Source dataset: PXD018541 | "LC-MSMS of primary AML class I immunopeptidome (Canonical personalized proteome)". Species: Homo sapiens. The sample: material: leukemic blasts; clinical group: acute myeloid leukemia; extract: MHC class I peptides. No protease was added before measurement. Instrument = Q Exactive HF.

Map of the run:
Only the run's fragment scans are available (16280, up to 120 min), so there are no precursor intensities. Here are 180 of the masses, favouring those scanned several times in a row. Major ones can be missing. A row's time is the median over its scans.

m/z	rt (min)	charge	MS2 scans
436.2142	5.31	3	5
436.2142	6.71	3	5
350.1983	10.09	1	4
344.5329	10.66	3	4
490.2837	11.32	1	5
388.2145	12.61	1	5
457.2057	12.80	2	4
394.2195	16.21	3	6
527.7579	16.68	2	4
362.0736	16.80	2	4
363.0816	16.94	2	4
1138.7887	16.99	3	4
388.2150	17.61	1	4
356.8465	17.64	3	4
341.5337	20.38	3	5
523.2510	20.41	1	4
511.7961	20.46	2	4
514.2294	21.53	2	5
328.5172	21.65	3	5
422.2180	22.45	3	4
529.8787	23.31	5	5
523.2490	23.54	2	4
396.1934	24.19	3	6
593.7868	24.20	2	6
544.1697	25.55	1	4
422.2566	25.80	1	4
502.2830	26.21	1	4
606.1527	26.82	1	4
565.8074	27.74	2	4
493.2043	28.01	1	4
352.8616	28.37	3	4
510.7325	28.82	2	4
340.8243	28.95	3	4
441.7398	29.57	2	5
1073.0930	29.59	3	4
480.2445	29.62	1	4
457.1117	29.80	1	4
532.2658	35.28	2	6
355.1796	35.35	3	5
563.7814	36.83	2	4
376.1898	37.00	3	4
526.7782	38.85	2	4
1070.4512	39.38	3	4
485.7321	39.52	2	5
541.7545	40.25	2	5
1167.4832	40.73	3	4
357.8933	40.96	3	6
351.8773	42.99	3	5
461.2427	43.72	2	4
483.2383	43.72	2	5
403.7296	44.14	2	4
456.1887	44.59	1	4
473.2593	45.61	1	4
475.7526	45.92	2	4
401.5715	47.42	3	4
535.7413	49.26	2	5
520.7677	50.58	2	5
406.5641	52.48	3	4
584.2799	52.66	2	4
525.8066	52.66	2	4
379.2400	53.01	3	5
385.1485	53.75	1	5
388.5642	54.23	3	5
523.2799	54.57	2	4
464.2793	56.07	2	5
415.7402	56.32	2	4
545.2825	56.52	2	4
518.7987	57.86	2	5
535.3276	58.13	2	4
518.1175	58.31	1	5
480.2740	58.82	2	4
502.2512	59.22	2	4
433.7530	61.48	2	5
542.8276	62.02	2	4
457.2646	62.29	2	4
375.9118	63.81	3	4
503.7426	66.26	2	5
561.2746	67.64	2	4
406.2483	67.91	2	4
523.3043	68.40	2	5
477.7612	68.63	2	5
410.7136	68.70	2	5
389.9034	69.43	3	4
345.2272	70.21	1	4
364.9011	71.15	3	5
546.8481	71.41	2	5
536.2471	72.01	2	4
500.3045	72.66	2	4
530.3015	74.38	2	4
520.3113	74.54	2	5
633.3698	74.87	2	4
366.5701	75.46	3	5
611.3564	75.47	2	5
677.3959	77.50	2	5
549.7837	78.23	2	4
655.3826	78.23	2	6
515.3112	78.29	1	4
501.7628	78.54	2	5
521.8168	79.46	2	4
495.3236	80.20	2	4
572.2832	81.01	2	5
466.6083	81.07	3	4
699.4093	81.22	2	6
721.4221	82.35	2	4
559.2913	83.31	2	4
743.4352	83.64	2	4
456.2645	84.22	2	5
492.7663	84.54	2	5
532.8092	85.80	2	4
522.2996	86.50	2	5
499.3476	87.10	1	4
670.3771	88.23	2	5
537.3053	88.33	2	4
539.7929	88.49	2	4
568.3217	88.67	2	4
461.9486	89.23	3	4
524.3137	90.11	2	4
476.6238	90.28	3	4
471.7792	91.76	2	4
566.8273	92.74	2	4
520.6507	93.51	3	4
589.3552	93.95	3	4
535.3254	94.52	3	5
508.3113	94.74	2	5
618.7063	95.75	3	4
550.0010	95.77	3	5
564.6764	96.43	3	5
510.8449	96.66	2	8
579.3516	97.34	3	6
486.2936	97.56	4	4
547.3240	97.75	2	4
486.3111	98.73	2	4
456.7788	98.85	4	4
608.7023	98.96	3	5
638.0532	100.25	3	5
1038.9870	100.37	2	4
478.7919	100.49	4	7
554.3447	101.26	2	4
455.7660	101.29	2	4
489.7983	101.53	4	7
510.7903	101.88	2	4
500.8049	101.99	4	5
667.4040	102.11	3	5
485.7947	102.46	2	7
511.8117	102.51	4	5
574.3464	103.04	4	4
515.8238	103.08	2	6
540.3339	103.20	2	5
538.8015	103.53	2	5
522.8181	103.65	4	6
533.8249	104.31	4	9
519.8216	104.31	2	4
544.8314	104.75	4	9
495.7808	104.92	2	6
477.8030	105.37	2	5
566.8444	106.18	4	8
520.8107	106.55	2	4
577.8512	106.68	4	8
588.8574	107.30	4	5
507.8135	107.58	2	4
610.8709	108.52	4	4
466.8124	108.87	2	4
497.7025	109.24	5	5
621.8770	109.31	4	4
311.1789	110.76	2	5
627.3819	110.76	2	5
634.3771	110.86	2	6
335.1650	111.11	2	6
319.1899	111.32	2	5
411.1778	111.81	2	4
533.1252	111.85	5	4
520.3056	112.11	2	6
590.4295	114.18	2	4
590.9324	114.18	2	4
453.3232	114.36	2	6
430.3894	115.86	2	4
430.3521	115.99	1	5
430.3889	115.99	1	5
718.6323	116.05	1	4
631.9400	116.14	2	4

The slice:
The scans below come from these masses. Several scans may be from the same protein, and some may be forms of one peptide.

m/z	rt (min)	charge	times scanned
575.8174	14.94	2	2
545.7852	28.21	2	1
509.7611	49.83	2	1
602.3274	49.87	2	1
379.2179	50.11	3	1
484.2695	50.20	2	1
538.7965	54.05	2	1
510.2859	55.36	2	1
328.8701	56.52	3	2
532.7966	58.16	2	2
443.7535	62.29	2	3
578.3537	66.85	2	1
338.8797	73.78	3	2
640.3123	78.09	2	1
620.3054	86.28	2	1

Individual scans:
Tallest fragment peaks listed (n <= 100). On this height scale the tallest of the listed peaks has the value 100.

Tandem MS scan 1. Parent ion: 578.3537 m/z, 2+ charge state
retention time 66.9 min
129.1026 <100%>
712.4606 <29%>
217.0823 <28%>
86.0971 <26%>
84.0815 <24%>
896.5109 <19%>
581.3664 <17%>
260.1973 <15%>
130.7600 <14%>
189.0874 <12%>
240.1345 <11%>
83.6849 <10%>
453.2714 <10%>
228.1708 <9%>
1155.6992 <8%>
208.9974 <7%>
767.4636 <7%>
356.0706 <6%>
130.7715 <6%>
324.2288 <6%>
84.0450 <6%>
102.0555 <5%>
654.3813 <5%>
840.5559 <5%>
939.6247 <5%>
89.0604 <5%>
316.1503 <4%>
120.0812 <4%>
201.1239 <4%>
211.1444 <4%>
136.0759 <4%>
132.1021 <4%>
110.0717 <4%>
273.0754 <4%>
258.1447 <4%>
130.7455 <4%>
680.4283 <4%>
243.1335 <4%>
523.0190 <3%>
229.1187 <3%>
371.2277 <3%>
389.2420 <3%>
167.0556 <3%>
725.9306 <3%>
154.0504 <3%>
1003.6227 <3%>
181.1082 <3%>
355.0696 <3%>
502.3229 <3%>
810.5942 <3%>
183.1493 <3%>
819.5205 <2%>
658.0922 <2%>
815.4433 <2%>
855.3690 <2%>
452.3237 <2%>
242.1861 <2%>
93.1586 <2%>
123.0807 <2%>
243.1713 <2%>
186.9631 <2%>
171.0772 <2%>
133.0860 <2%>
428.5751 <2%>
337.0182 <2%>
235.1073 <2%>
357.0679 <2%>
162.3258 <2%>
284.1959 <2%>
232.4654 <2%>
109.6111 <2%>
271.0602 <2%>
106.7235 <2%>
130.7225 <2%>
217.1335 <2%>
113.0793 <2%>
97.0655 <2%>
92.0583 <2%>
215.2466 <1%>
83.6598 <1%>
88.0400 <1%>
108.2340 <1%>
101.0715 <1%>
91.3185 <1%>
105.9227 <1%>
Interpretation: SEVKPILEKL
P(correct): 99%
Protein: Serine/threonine-protein phosphatase 2A 65 kDa regulatory subunit A alpha isoform (PPP2R1A, P30153)
Peak identities: y1+ (132.1021); y2+ (260.1973); y3+ (389.2420); y4+ (502.3229); y6+ (712.4606); y7+ (840.5559); y8+ (939.6247); b2+ (217.0823); b3+ (316.1503); b6+ (654.3813); b7+ (767.4636); b8+ (896.5109); y2-H2O+ (242.1861); y2-NH3+ (243.1713); y3-H2O+ (371.2277); a2+ (189.0874); p+ (1155.6992); int(PIL) (324.2288); int(KPIL) (452.3237); int(PILE) (453.2714); int(PILEK) (581.3664); imm. E-H2O (84.0450); imm. K-NH3 (84.0815); imm. L/I (86.0971); imm. E (102.0555)

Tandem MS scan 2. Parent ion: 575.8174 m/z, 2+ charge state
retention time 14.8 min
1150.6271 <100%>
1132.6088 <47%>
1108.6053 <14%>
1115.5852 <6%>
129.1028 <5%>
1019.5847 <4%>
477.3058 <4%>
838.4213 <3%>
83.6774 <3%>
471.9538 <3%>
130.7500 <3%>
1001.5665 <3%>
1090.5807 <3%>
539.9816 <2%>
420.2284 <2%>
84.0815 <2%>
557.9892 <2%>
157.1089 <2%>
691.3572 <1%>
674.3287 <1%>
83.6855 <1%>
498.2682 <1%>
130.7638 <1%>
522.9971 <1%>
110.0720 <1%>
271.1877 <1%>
Interpretation: RRFDRKAAM
P(correct): 90%
Protein: Spectrin beta chain, non-erythrocytic 1 (SPTBN1, Q01082) (or a close relative)
Peak identities: y4+ (420.2284); y6+ (691.3572); y7+ (838.4213); b8+ (1001.5665); y6-NH3+ (674.3287); p+ (1150.6271); imm. K-NH3 (84.0815)

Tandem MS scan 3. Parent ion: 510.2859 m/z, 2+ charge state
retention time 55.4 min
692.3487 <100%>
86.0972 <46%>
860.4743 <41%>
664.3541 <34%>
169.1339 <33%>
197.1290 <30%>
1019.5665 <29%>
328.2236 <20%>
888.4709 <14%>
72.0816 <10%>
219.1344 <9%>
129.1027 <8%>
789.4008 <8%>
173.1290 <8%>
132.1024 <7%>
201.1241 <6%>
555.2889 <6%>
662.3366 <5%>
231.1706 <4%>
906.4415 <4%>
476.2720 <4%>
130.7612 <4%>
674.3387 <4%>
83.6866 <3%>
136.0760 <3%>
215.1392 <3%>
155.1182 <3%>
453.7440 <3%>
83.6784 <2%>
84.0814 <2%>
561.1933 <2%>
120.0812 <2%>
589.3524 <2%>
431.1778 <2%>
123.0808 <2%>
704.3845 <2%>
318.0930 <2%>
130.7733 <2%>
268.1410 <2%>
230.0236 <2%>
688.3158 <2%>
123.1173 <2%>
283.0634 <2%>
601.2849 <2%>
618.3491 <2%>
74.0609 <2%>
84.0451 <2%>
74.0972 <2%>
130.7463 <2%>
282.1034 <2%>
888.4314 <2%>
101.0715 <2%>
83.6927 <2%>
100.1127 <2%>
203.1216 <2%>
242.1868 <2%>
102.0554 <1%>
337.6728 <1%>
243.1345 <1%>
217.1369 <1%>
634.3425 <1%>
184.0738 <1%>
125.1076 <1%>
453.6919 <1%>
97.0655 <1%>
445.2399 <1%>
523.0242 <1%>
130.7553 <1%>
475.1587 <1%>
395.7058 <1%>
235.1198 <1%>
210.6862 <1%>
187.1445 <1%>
Interpretation: [Gln->pyro-Glu]-QRLSSHPVL
P(correct): 98%
Protein: Sorting nexin-5 (SNX5, Q9Y5X3)
Peak identities: y1+ (132.1024); y2+ (231.1706); y3+ (328.2236); b2+ (268.1410); b5+ (555.2889); b6+ (692.3487); b7+ (789.4008); b8+ (888.4709); b6-H2O+ (674.3387); b6-H2O++ (337.6728); a1+ (84.0451); a6+ (664.3541); a8+ (860.4743); p+ (1019.5665); int(PV-CO) (169.1339); int(LS-CO) (173.1290); int(PV) (197.1290); int(LS) (201.1241); int(HP) (235.1198); imm. V (72.0816); imm. L/I (86.0972); imm. Q (101.0715)

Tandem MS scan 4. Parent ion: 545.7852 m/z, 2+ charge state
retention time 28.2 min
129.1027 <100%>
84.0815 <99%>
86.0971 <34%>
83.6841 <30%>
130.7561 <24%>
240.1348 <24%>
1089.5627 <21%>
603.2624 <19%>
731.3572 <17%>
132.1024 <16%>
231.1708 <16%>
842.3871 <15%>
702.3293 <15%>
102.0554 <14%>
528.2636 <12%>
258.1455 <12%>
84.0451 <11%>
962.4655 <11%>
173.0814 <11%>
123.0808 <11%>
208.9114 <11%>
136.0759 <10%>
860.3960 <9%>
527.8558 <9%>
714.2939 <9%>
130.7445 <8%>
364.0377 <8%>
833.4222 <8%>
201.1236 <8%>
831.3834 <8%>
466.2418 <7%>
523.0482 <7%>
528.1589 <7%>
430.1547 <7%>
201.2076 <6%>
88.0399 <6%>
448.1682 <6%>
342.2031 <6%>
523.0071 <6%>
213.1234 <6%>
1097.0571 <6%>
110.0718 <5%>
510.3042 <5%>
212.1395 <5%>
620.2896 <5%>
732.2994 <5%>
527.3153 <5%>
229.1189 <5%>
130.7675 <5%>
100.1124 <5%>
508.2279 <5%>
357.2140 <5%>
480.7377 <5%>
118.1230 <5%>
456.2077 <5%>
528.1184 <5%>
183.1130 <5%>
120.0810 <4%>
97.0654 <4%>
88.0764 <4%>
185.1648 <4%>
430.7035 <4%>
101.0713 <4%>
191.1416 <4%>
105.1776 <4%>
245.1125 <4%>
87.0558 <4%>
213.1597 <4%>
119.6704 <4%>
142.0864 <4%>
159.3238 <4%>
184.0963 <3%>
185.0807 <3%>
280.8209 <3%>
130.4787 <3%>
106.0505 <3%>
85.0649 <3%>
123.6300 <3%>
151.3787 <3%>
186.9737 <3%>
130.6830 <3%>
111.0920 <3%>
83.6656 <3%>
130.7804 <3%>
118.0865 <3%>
Interpretation: KESEEKEVL
P(correct): 99%
Protein: Serine/threonine-protein phosphatase 4 regulatory subunit 3A (PPP4R3A, Q6IN85)
Peak identities: y1+ (132.1024); y2+ (231.1708); y7+ (833.4222); y8+ (962.4655); b2+ (258.1455); b5+ (603.2624); b6+ (731.3572); b7+ (860.3960); b7++ (430.7035); y2-H2O+ (213.1597); y3-H2O+ (342.2031); b2-H2O+ (240.1348); b4-H2O+ (456.2077); b7-H2O+ (842.3871); int(KEV) (357.2140); imm. E-H2O (84.0451); imm. K-NH3 (84.0815); imm. L/I (86.0971); imm. E (102.0554)

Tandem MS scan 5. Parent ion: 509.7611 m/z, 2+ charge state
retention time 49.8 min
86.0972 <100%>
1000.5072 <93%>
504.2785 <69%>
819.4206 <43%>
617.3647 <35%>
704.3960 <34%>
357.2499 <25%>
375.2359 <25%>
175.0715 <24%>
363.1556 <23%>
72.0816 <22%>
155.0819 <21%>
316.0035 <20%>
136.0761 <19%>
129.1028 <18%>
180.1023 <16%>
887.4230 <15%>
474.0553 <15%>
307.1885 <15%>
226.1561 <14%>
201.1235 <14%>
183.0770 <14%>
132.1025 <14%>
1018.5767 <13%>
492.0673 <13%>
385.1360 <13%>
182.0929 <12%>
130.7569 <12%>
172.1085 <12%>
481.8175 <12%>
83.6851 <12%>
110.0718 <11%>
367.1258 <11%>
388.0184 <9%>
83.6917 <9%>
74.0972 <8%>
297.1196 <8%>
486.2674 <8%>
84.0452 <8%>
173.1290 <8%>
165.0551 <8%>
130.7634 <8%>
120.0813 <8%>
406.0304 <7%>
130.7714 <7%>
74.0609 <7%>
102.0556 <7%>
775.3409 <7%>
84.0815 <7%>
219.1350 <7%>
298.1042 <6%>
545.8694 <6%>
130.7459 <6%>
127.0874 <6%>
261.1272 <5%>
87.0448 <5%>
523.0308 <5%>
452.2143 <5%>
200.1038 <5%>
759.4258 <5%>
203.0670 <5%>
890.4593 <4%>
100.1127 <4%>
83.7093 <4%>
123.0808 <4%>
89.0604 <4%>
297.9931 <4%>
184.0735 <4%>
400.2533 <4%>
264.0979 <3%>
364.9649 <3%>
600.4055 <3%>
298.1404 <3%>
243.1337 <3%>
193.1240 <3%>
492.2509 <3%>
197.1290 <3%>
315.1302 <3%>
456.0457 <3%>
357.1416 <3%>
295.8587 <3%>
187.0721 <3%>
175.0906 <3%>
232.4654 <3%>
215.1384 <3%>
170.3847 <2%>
Interpretation: QADSLERSL
P(correct): 99%
Protein: Nuclear mitotic apparatus protein 1 (NUMA1, Q14980)
Peak identities: y1+ (132.1025); y2+ (219.1350); y3+ (375.2359); y4+ (504.2785); y5+ (617.3647); y6+ (704.3960); y7+ (819.4206); y8+ (890.4593); b2+ (200.1038); b3+ (315.1302); b8+ (887.4230); y2-H2O+ (201.1235); y4-H2O+ (486.2674); b2-H2O+ (182.0929); b2-NH3+ (183.0770); b3-H2O+ (297.1196); b3-NH3+ (298.1042); b4-NH3+ (385.1360); a2+ (172.1085); int(DS-CO) (175.0715); int(AD) (187.0721); int(DS) (203.0670); int(LE-CO) (215.1384); int(LE) (243.1337); imm. E-H2O (84.0452); imm. L/I (86.0972); imm. E (102.0556)

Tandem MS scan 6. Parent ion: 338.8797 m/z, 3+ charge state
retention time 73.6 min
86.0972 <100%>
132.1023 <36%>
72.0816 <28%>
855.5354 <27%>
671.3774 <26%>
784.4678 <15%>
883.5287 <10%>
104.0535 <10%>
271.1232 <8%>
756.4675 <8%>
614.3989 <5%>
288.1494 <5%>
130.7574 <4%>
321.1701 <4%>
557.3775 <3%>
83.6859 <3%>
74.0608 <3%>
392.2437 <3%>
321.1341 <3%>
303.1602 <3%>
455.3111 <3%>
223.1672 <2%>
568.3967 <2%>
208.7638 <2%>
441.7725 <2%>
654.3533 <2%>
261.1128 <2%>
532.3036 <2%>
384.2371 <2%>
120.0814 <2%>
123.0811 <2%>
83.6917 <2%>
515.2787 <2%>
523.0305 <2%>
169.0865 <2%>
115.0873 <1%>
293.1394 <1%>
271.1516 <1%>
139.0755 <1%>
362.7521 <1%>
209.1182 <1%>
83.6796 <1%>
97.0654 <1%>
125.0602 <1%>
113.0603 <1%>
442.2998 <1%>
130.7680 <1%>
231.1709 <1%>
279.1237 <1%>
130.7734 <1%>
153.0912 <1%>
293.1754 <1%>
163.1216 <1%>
Interpretation: MRLGGRLVL
P(correct): 99%
Protein: Adenosine deaminase 2 (ADA2, Q9NZK5)
Peak identities: y1+ (132.1023); y2+ (231.1709); y5+ (557.3775); y6+ (614.3989); y8++ (442.2998); b2+ (288.1494); b5+ (515.2787); b6+ (671.3774); b7+ (784.4678); b8+ (883.5287); b2-NH3+ (271.1232); b6-NH3+ (654.3533); a7+ (756.4675); a8+ (855.5354); int(GGR) (271.1516); int(RLGG) (384.2371); imm. V (72.0816); imm. L/I (86.0972); imm. M (104.0535)

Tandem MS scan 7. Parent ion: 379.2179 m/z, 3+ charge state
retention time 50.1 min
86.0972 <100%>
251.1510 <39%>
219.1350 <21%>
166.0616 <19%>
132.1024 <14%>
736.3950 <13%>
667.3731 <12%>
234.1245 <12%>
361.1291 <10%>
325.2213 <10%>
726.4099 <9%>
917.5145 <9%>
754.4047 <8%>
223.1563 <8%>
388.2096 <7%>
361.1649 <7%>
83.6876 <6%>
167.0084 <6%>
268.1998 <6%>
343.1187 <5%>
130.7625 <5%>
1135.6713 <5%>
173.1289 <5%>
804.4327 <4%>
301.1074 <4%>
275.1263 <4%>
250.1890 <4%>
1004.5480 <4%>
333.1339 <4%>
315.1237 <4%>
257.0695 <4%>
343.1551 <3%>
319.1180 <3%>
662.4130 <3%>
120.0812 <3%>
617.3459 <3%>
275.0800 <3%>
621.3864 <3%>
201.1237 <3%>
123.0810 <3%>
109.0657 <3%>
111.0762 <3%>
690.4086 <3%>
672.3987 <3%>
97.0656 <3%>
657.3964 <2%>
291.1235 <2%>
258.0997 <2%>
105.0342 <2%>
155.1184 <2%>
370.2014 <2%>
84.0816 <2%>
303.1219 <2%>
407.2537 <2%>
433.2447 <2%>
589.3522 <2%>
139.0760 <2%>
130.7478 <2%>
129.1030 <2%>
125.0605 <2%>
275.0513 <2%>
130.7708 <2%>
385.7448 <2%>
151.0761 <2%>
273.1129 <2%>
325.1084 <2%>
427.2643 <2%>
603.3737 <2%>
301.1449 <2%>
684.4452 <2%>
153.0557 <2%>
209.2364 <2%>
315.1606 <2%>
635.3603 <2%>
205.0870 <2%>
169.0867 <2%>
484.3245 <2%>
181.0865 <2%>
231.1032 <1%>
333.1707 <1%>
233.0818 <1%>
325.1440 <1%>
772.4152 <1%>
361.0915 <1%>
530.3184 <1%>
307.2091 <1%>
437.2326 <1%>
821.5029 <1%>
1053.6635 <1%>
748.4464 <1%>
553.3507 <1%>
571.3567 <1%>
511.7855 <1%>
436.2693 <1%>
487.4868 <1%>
Interpretation: IHHIRLM[Oxidation]SL
P(correct): 99%
Protein: Bombesin receptor-activated protein C6orf89 (C6orf89, Q6UWU4)
Peak identities: y1+ (132.1024); y2+ (219.1350); y5+ (635.3603); y6+ (748.4464); y8++ (511.7855); b2+ (251.1510); b3+ (388.2096); b5+ (657.3964); b6++ (385.7448); b7+ (917.5145); b8+ (1004.5480); y2-H2O+ (201.1237); y5-CH4SO+ (571.3567); y5-H2O+ (617.3459); y6-CH4SO+ (684.4452); y7-CH4SO+ (821.5029); b3-H2O+ (370.2014); a2+ (223.1563); int(HH) (275.1263); int(HIR) (407.2537); imm. L/I (86.0972)

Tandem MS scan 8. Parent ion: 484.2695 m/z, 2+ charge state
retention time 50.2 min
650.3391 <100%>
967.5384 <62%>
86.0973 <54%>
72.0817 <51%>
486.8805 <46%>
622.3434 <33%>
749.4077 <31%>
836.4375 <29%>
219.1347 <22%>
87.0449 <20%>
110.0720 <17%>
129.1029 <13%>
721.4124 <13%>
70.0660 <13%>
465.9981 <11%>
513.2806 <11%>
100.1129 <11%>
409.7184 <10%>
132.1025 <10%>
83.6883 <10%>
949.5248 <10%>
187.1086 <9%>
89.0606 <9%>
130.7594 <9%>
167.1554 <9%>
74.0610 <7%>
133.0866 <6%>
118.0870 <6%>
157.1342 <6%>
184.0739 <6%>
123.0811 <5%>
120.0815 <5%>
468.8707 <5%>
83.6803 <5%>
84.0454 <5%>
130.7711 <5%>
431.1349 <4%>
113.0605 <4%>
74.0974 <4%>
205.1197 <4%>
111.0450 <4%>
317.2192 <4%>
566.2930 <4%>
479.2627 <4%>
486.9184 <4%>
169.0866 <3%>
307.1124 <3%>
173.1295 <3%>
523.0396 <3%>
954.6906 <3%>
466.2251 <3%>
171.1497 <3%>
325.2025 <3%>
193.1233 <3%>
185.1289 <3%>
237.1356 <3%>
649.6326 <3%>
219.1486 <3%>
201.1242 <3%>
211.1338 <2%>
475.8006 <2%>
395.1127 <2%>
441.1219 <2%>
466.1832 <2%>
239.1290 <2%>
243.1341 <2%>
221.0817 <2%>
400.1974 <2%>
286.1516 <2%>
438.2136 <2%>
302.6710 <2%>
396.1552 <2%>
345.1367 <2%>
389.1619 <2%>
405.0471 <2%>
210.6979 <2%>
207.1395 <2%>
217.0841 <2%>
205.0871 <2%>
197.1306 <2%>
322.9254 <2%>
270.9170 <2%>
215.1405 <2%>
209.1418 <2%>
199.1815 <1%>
Interpretation: ERNLHVSL
P(correct): 98%
Protein: Probable helicase with zinc finger domain (HELZ, P42694)
Peak identities: y1+ (132.1025); y2+ (219.1347); b2+ (286.1516); b3+ (400.1974); b4+ (513.2806); b5+ (650.3391); b6+ (749.4077); b7+ (836.4375); y2-H2O+ (201.1242); b7-H2O++ (409.7184); a5+ (622.3434); a6+ (721.4124); p+ (967.5384); int(VS) (187.1086); int(HV-CO) (209.1418); int(HV) (237.1356); imm. V (72.0817); imm. E-H2O (84.0454); imm. L/I (86.0973); imm. H (110.0720)

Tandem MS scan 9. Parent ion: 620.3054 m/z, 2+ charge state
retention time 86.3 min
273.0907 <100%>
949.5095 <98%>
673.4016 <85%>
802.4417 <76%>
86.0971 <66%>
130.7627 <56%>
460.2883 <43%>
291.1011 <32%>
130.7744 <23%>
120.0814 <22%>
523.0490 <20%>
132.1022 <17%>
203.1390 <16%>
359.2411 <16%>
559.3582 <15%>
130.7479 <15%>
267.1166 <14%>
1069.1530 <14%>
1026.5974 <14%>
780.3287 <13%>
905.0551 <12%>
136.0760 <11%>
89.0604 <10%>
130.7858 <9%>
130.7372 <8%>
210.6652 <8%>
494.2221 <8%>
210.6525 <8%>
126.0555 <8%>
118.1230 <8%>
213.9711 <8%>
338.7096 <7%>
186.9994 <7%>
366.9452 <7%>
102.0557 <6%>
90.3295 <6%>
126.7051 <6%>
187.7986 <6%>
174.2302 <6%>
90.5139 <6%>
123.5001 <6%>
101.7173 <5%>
Interpretation: [Acetyl]-TM[Oxidation]FENVTRAL
P(correct): 99%
Protein: Gasdermin-A (GSDMA, Q96QA5)
Peak identities: y1+ (132.1022); y2+ (203.1390); y3+ (359.2411); y4+ (460.2883); y5+ (559.3582); y6+ (673.4016); y7+ (802.4417); y8+ (949.5095); b2+ (291.1011); b6+ (780.3287); b2-H2O+ (273.0907); imm. L/I (86.0971); imm. E (102.0557); imm. F (120.0814)

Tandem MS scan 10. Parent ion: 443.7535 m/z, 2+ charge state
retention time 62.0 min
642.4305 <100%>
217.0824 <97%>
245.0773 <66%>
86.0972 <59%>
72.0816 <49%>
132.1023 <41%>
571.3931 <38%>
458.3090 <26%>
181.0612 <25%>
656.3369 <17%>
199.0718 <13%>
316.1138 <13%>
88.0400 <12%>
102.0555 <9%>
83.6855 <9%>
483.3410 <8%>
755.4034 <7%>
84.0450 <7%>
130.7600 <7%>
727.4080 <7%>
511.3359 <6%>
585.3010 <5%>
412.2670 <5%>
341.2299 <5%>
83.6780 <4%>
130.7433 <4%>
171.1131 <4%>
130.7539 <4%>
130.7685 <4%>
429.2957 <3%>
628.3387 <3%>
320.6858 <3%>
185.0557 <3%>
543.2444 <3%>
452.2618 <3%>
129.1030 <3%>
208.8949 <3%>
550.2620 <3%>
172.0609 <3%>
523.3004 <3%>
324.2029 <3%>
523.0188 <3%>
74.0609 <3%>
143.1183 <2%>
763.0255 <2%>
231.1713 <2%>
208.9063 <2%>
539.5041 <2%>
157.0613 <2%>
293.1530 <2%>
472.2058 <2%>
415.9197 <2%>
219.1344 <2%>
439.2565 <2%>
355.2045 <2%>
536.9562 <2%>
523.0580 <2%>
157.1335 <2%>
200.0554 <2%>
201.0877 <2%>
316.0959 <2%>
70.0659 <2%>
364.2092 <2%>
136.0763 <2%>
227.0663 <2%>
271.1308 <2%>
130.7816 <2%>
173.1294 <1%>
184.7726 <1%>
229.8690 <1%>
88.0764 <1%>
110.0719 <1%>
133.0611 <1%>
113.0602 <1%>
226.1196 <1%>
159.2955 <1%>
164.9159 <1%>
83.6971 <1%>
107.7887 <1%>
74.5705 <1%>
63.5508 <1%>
Interpretation: DEAIRAVL
P(correct): 99%
Protein: Ras-related C3 botulinum toxin substrate 2 (RAC2, P15153) (or a close relative)
Peak identities: y1+ (132.1023); y2+ (231.1713); y4+ (458.3090); y5+ (571.3931); y6+ (642.4305); b2+ (245.0773); b3+ (316.1138); b5+ (585.3010); b5++ (293.1530); b6+ (656.3369); b7+ (755.4034); b2-H2O+ (227.0663); a1+ (88.0400); a2+ (217.0824); a6+ (628.3387); a7+ (727.4080); int(AV-CO) (143.1183); int(AV) (171.1131); int(EA) (201.0877); int(AIR) (341.2299); int(AIRA) (412.2670); imm. V (72.0816); imm. E-H2O (84.0450); imm. L/I (86.0972); imm. E (102.0555)

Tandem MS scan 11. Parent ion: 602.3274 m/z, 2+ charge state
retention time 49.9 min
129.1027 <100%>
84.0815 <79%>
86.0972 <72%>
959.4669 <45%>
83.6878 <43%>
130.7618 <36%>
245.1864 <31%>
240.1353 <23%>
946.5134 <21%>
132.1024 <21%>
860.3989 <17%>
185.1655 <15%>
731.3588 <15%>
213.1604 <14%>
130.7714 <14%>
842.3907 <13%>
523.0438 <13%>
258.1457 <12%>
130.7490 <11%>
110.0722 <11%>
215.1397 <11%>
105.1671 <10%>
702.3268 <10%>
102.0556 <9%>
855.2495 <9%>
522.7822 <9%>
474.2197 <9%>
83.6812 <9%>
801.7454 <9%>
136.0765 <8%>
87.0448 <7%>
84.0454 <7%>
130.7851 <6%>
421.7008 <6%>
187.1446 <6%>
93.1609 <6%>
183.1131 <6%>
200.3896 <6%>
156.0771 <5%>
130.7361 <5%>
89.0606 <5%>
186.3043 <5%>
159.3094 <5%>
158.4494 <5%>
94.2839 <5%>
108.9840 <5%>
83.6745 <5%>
Relative to scan 4, the neutral mass is about 113.08 Da heavier. Shared peaks include that scan's b2+, b6+, b7+ and y1+. Shifted by that mass: that scan's y7+ to 946.5134 (y8+ here).
Interpretation: KESEEKEVLL
P(correct): 99%
Protein: Serine/threonine-protein phosphatase 4 regulatory subunit 3A (PPP4R3A, Q6IN85)
Peak identities: y1+ (132.1024); y2+ (245.1864); y8+ (946.5134); b2+ (258.1457); b4+ (474.2197); b6+ (731.3588); b7+ (860.3989); b8+ (959.4669); b2-H2O+ (240.1353); b7-H2O+ (842.3907); b7-H2O++ (421.7008); imm. E-H2O (84.0454); imm. K-NH3 (84.0815); imm. L/I (86.0972); imm. E (102.0556)

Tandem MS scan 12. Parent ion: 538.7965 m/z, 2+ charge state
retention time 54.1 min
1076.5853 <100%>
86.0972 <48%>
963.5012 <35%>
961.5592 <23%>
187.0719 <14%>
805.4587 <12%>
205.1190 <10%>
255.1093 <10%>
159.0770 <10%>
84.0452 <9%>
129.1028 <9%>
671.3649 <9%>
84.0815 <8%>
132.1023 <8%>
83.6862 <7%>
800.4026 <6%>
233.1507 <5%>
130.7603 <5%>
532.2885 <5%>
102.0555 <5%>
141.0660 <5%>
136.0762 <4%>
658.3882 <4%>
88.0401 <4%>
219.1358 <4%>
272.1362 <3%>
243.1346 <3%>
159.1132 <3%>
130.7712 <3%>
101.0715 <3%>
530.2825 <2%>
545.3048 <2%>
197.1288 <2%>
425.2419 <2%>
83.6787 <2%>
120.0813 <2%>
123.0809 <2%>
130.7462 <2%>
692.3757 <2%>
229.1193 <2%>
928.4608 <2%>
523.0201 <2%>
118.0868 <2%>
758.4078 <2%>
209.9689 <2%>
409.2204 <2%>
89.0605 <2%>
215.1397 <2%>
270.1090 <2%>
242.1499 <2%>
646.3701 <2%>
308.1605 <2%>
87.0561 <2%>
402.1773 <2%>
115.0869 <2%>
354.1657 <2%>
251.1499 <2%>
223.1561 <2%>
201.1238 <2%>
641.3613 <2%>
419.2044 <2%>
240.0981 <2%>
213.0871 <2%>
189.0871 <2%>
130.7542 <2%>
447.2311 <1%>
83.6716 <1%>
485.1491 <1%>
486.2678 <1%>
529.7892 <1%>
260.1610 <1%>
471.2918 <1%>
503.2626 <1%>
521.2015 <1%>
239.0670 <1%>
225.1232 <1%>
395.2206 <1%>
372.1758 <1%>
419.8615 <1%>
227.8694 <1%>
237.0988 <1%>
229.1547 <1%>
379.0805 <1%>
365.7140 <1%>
Interpretation: DRFLREQI
P(correct): 99%
Protein: La-related protein 7 (LARP7, Q4G0J3)
Peak identities: y1+ (132.1023); y2+ (260.1610); y4+ (545.3048); y5+ (658.3882); y6+ (805.4587); y7+ (961.5592); b2+ (272.1362); b3+ (419.2044); b4+ (532.2885); b6++ (409.2204); y2-H2O+ (242.1499); y2-NH3+ (243.1346); y3-NH3+ (372.1758); y5-NH3+ (641.3613); b2-NH3+ (255.1093); b3-NH3+ (402.1773); b5-NH3+ (671.3649); b6-NH3+ (800.4026); b7-NH3+ (928.4608); a1+ (88.0401); p-H2O++ (529.7892); p-NH3++ (530.2825); p+ (1076.5853); imm. E-H2O (84.0452); imm. L/I (86.0972); imm. Q (101.0715); imm. E (102.0555); imm. F (120.0813)

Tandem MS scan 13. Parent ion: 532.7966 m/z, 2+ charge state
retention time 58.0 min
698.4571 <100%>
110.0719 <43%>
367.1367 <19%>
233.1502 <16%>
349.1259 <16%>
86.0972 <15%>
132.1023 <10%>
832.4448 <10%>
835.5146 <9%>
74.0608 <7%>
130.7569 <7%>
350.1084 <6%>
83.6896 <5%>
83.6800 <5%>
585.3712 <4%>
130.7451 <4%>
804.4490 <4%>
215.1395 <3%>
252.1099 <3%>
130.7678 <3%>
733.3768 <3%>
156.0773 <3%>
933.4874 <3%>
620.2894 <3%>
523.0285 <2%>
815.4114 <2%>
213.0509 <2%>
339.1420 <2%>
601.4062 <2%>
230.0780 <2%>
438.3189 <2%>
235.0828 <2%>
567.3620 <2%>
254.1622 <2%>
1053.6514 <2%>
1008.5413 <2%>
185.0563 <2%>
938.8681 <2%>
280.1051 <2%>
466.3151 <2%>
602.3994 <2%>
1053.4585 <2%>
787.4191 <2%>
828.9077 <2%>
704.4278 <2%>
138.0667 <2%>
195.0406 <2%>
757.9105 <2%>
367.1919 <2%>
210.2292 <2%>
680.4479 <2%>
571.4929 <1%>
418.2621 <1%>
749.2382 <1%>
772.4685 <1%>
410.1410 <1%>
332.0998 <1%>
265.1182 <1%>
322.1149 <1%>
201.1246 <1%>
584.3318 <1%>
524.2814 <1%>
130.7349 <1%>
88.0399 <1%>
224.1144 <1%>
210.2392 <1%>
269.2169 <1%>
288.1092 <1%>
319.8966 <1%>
Interpretation: DNHPRLVTL
P(correct): 99%
Protein: Hematopoietic prostaglandin D synthase (HPGDS, O60760)
Peak identities: y1+ (132.1023); y2+ (233.1502); y5+ (601.4062); y6+ (698.4571); y7+ (835.5146); y7++ (418.2621); b2+ (230.0780); b3+ (367.1367); b5+ (620.2894); b6+ (733.3768); b6++ (367.1919); b7+ (832.4448); b8+ (933.4874); y2-H2O+ (215.1395); y6-H2O+ (680.4479); b2-NH3+ (213.0509); b3-H2O+ (349.1259); b3-NH3+ (350.1084); b7-NH3+ (815.4114); a1+ (88.0399); a3+ (339.1420); a7+ (804.4490); p-NH3++ (524.2814); int(VT) (201.1246); int(NH-CO) (224.1144); int(NH) (252.1099); int(PR) (254.1622); int(PRLV) (466.3151); int(PRLVT) (567.3620); imm. T (74.0608); imm. L/I (86.0972); imm. H (110.0719)

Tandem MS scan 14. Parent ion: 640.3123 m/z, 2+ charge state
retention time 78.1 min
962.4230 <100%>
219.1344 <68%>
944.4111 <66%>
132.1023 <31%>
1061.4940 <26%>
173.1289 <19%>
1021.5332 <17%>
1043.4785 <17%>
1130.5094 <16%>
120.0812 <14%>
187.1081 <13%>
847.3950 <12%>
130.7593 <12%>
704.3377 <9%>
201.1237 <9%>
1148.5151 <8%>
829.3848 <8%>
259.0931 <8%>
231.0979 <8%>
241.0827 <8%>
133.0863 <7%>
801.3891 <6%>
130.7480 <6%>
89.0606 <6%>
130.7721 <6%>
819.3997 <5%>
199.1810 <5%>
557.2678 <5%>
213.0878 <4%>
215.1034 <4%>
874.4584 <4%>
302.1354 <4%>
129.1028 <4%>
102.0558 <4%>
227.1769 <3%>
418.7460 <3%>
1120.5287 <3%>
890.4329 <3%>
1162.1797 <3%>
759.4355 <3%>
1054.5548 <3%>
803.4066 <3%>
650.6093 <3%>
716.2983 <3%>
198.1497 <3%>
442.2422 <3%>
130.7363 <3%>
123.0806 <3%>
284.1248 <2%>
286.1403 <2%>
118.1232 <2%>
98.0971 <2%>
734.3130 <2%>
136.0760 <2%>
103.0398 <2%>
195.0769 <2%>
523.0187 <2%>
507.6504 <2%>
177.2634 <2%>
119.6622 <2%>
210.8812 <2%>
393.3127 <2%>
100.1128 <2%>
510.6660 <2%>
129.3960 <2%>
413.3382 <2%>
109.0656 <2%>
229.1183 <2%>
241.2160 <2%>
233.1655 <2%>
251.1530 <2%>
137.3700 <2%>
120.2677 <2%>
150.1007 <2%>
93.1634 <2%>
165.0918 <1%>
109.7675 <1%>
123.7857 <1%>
Interpretation: EEFDRGIDVSL
P(correct): 99%
Protein: Rho GTPase-activating protein 6 (ARHGAP6, O43182)
Peak identities: y1+ (132.1023); y2+ (219.1344); y7+ (759.4355); y8+ (874.4584); y9+ (1021.5332); b2+ (259.0931); b6+ (734.3130); b7+ (847.3950); b8+ (962.4230); b9+ (1061.4940); b10+ (1148.5151); y2-H2O+ (201.1237); b2-H2O+ (241.0827); b6-H2O+ (716.2983); b7-H2O+ (829.3848); b8-H2O+ (944.4111); b9-H2O+ (1043.4785); b10-H2O+ (1130.5094); a1+ (102.0558); a2+ (231.0979); a7+ (819.3997); a10+ (1120.5287); int(VS) (187.1081); int(DV) (215.1034); int(ID) (229.1183); int(DVS-H2O) (284.1248); int(GID) (286.1403); int(DVS) (302.1354); int(DRGI) (442.2422); imm. F (120.0812)

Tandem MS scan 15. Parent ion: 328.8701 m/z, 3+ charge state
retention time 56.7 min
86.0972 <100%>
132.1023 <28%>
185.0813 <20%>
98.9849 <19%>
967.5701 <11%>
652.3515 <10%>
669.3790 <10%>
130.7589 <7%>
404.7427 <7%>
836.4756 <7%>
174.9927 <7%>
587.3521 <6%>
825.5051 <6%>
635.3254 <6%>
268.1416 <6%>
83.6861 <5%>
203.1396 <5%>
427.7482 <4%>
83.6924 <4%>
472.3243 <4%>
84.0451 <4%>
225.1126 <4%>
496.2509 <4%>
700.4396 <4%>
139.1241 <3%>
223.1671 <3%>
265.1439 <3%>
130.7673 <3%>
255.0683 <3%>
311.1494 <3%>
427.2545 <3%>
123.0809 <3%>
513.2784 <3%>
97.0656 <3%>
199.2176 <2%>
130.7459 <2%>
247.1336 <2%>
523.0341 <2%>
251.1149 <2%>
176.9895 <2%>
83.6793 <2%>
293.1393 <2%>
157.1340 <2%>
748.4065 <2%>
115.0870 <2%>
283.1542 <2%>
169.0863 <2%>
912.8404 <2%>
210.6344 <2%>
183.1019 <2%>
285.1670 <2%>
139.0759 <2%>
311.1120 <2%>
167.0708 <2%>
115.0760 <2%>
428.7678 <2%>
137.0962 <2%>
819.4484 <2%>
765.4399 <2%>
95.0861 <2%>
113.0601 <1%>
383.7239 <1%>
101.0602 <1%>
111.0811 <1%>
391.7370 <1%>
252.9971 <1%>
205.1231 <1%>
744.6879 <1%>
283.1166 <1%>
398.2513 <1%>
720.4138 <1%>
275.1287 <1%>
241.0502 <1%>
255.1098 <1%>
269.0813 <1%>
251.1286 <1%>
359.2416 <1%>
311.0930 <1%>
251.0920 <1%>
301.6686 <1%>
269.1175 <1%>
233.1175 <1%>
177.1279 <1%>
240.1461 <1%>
Interpretation: QRIDRLAL
P(correct): 99%
Protein: Nuclear mitotic apparatus protein 1 (NUMA1, Q14980)
Peak identities: y1+ (132.1023); y2+ (203.1396); y4+ (472.3243); y5+ (587.3521); y6+ (700.4396); y7++ (428.7678); b2+ (285.1670); b3+ (398.2513); b4+ (513.2784); b5+ (669.3790); b6++ (391.7370); b7++ (427.2545); b2-NH3+ (268.1416); b4-NH3+ (496.2509); b5-NH3+ (652.3515); b6-NH3+ (765.4399); b7-NH3+ (836.4756); imm. Q-NH3 (84.0451); imm. L/I (86.0972)

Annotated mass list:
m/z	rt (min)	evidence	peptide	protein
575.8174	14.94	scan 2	RRFDRKAAM	SPTBN1 (or a close relative)
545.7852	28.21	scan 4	KESEEKEVL	PPP4R3A
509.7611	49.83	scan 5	QADSLERSL	NUMA1
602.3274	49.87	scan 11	KESEEKEVLL	PPP4R3A
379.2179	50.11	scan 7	IHHIRLM[Oxidation]SL	C6orf89
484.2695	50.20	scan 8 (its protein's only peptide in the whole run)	ERNLHVSL	HELZ (rests on one peptide)
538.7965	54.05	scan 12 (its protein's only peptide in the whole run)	DRFLREQI	LARP7 (rests on one peptide)
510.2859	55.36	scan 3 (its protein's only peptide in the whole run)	[Gln->pyro-Glu]-QRLSSHPVL	SNX5 (rests on one peptide)
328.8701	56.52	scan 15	QRIDRLAL	NUMA1
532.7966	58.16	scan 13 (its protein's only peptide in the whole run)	DNHPRLVTL	HPGDS (rests on one peptide)
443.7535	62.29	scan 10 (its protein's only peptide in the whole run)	DEAIRAVL	RAC2 (or a close relative) (rests on one peptide)
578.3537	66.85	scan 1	SEVKPILEKL	PPP2R1A
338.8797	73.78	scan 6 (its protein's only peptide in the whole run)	MRLGGRLVL	ADA2 (rests on one peptide)
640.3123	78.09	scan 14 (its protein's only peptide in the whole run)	EEFDRGIDVSL	ARHGAP6 (rests on one peptide)
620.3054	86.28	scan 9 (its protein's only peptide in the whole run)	[Acetyl]-TM[Oxidation]FENVTRAL	GSDMA (rests on one peptide)

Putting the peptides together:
- Scans 4 and 11: 2 peptides of Serine/threonine-protein phosphatase 4 regulatory subunit 3A (PPP4R3A, Q6IN85). These scans cover residues 723-732 of its 833 residues.
- Scans 5 and 15: 2 peptides of Nuclear mitotic apparatus protein 1 (NUMA1, Q14980). These scans cover residues 256-263 and 1142-1150 of its 2115 residues.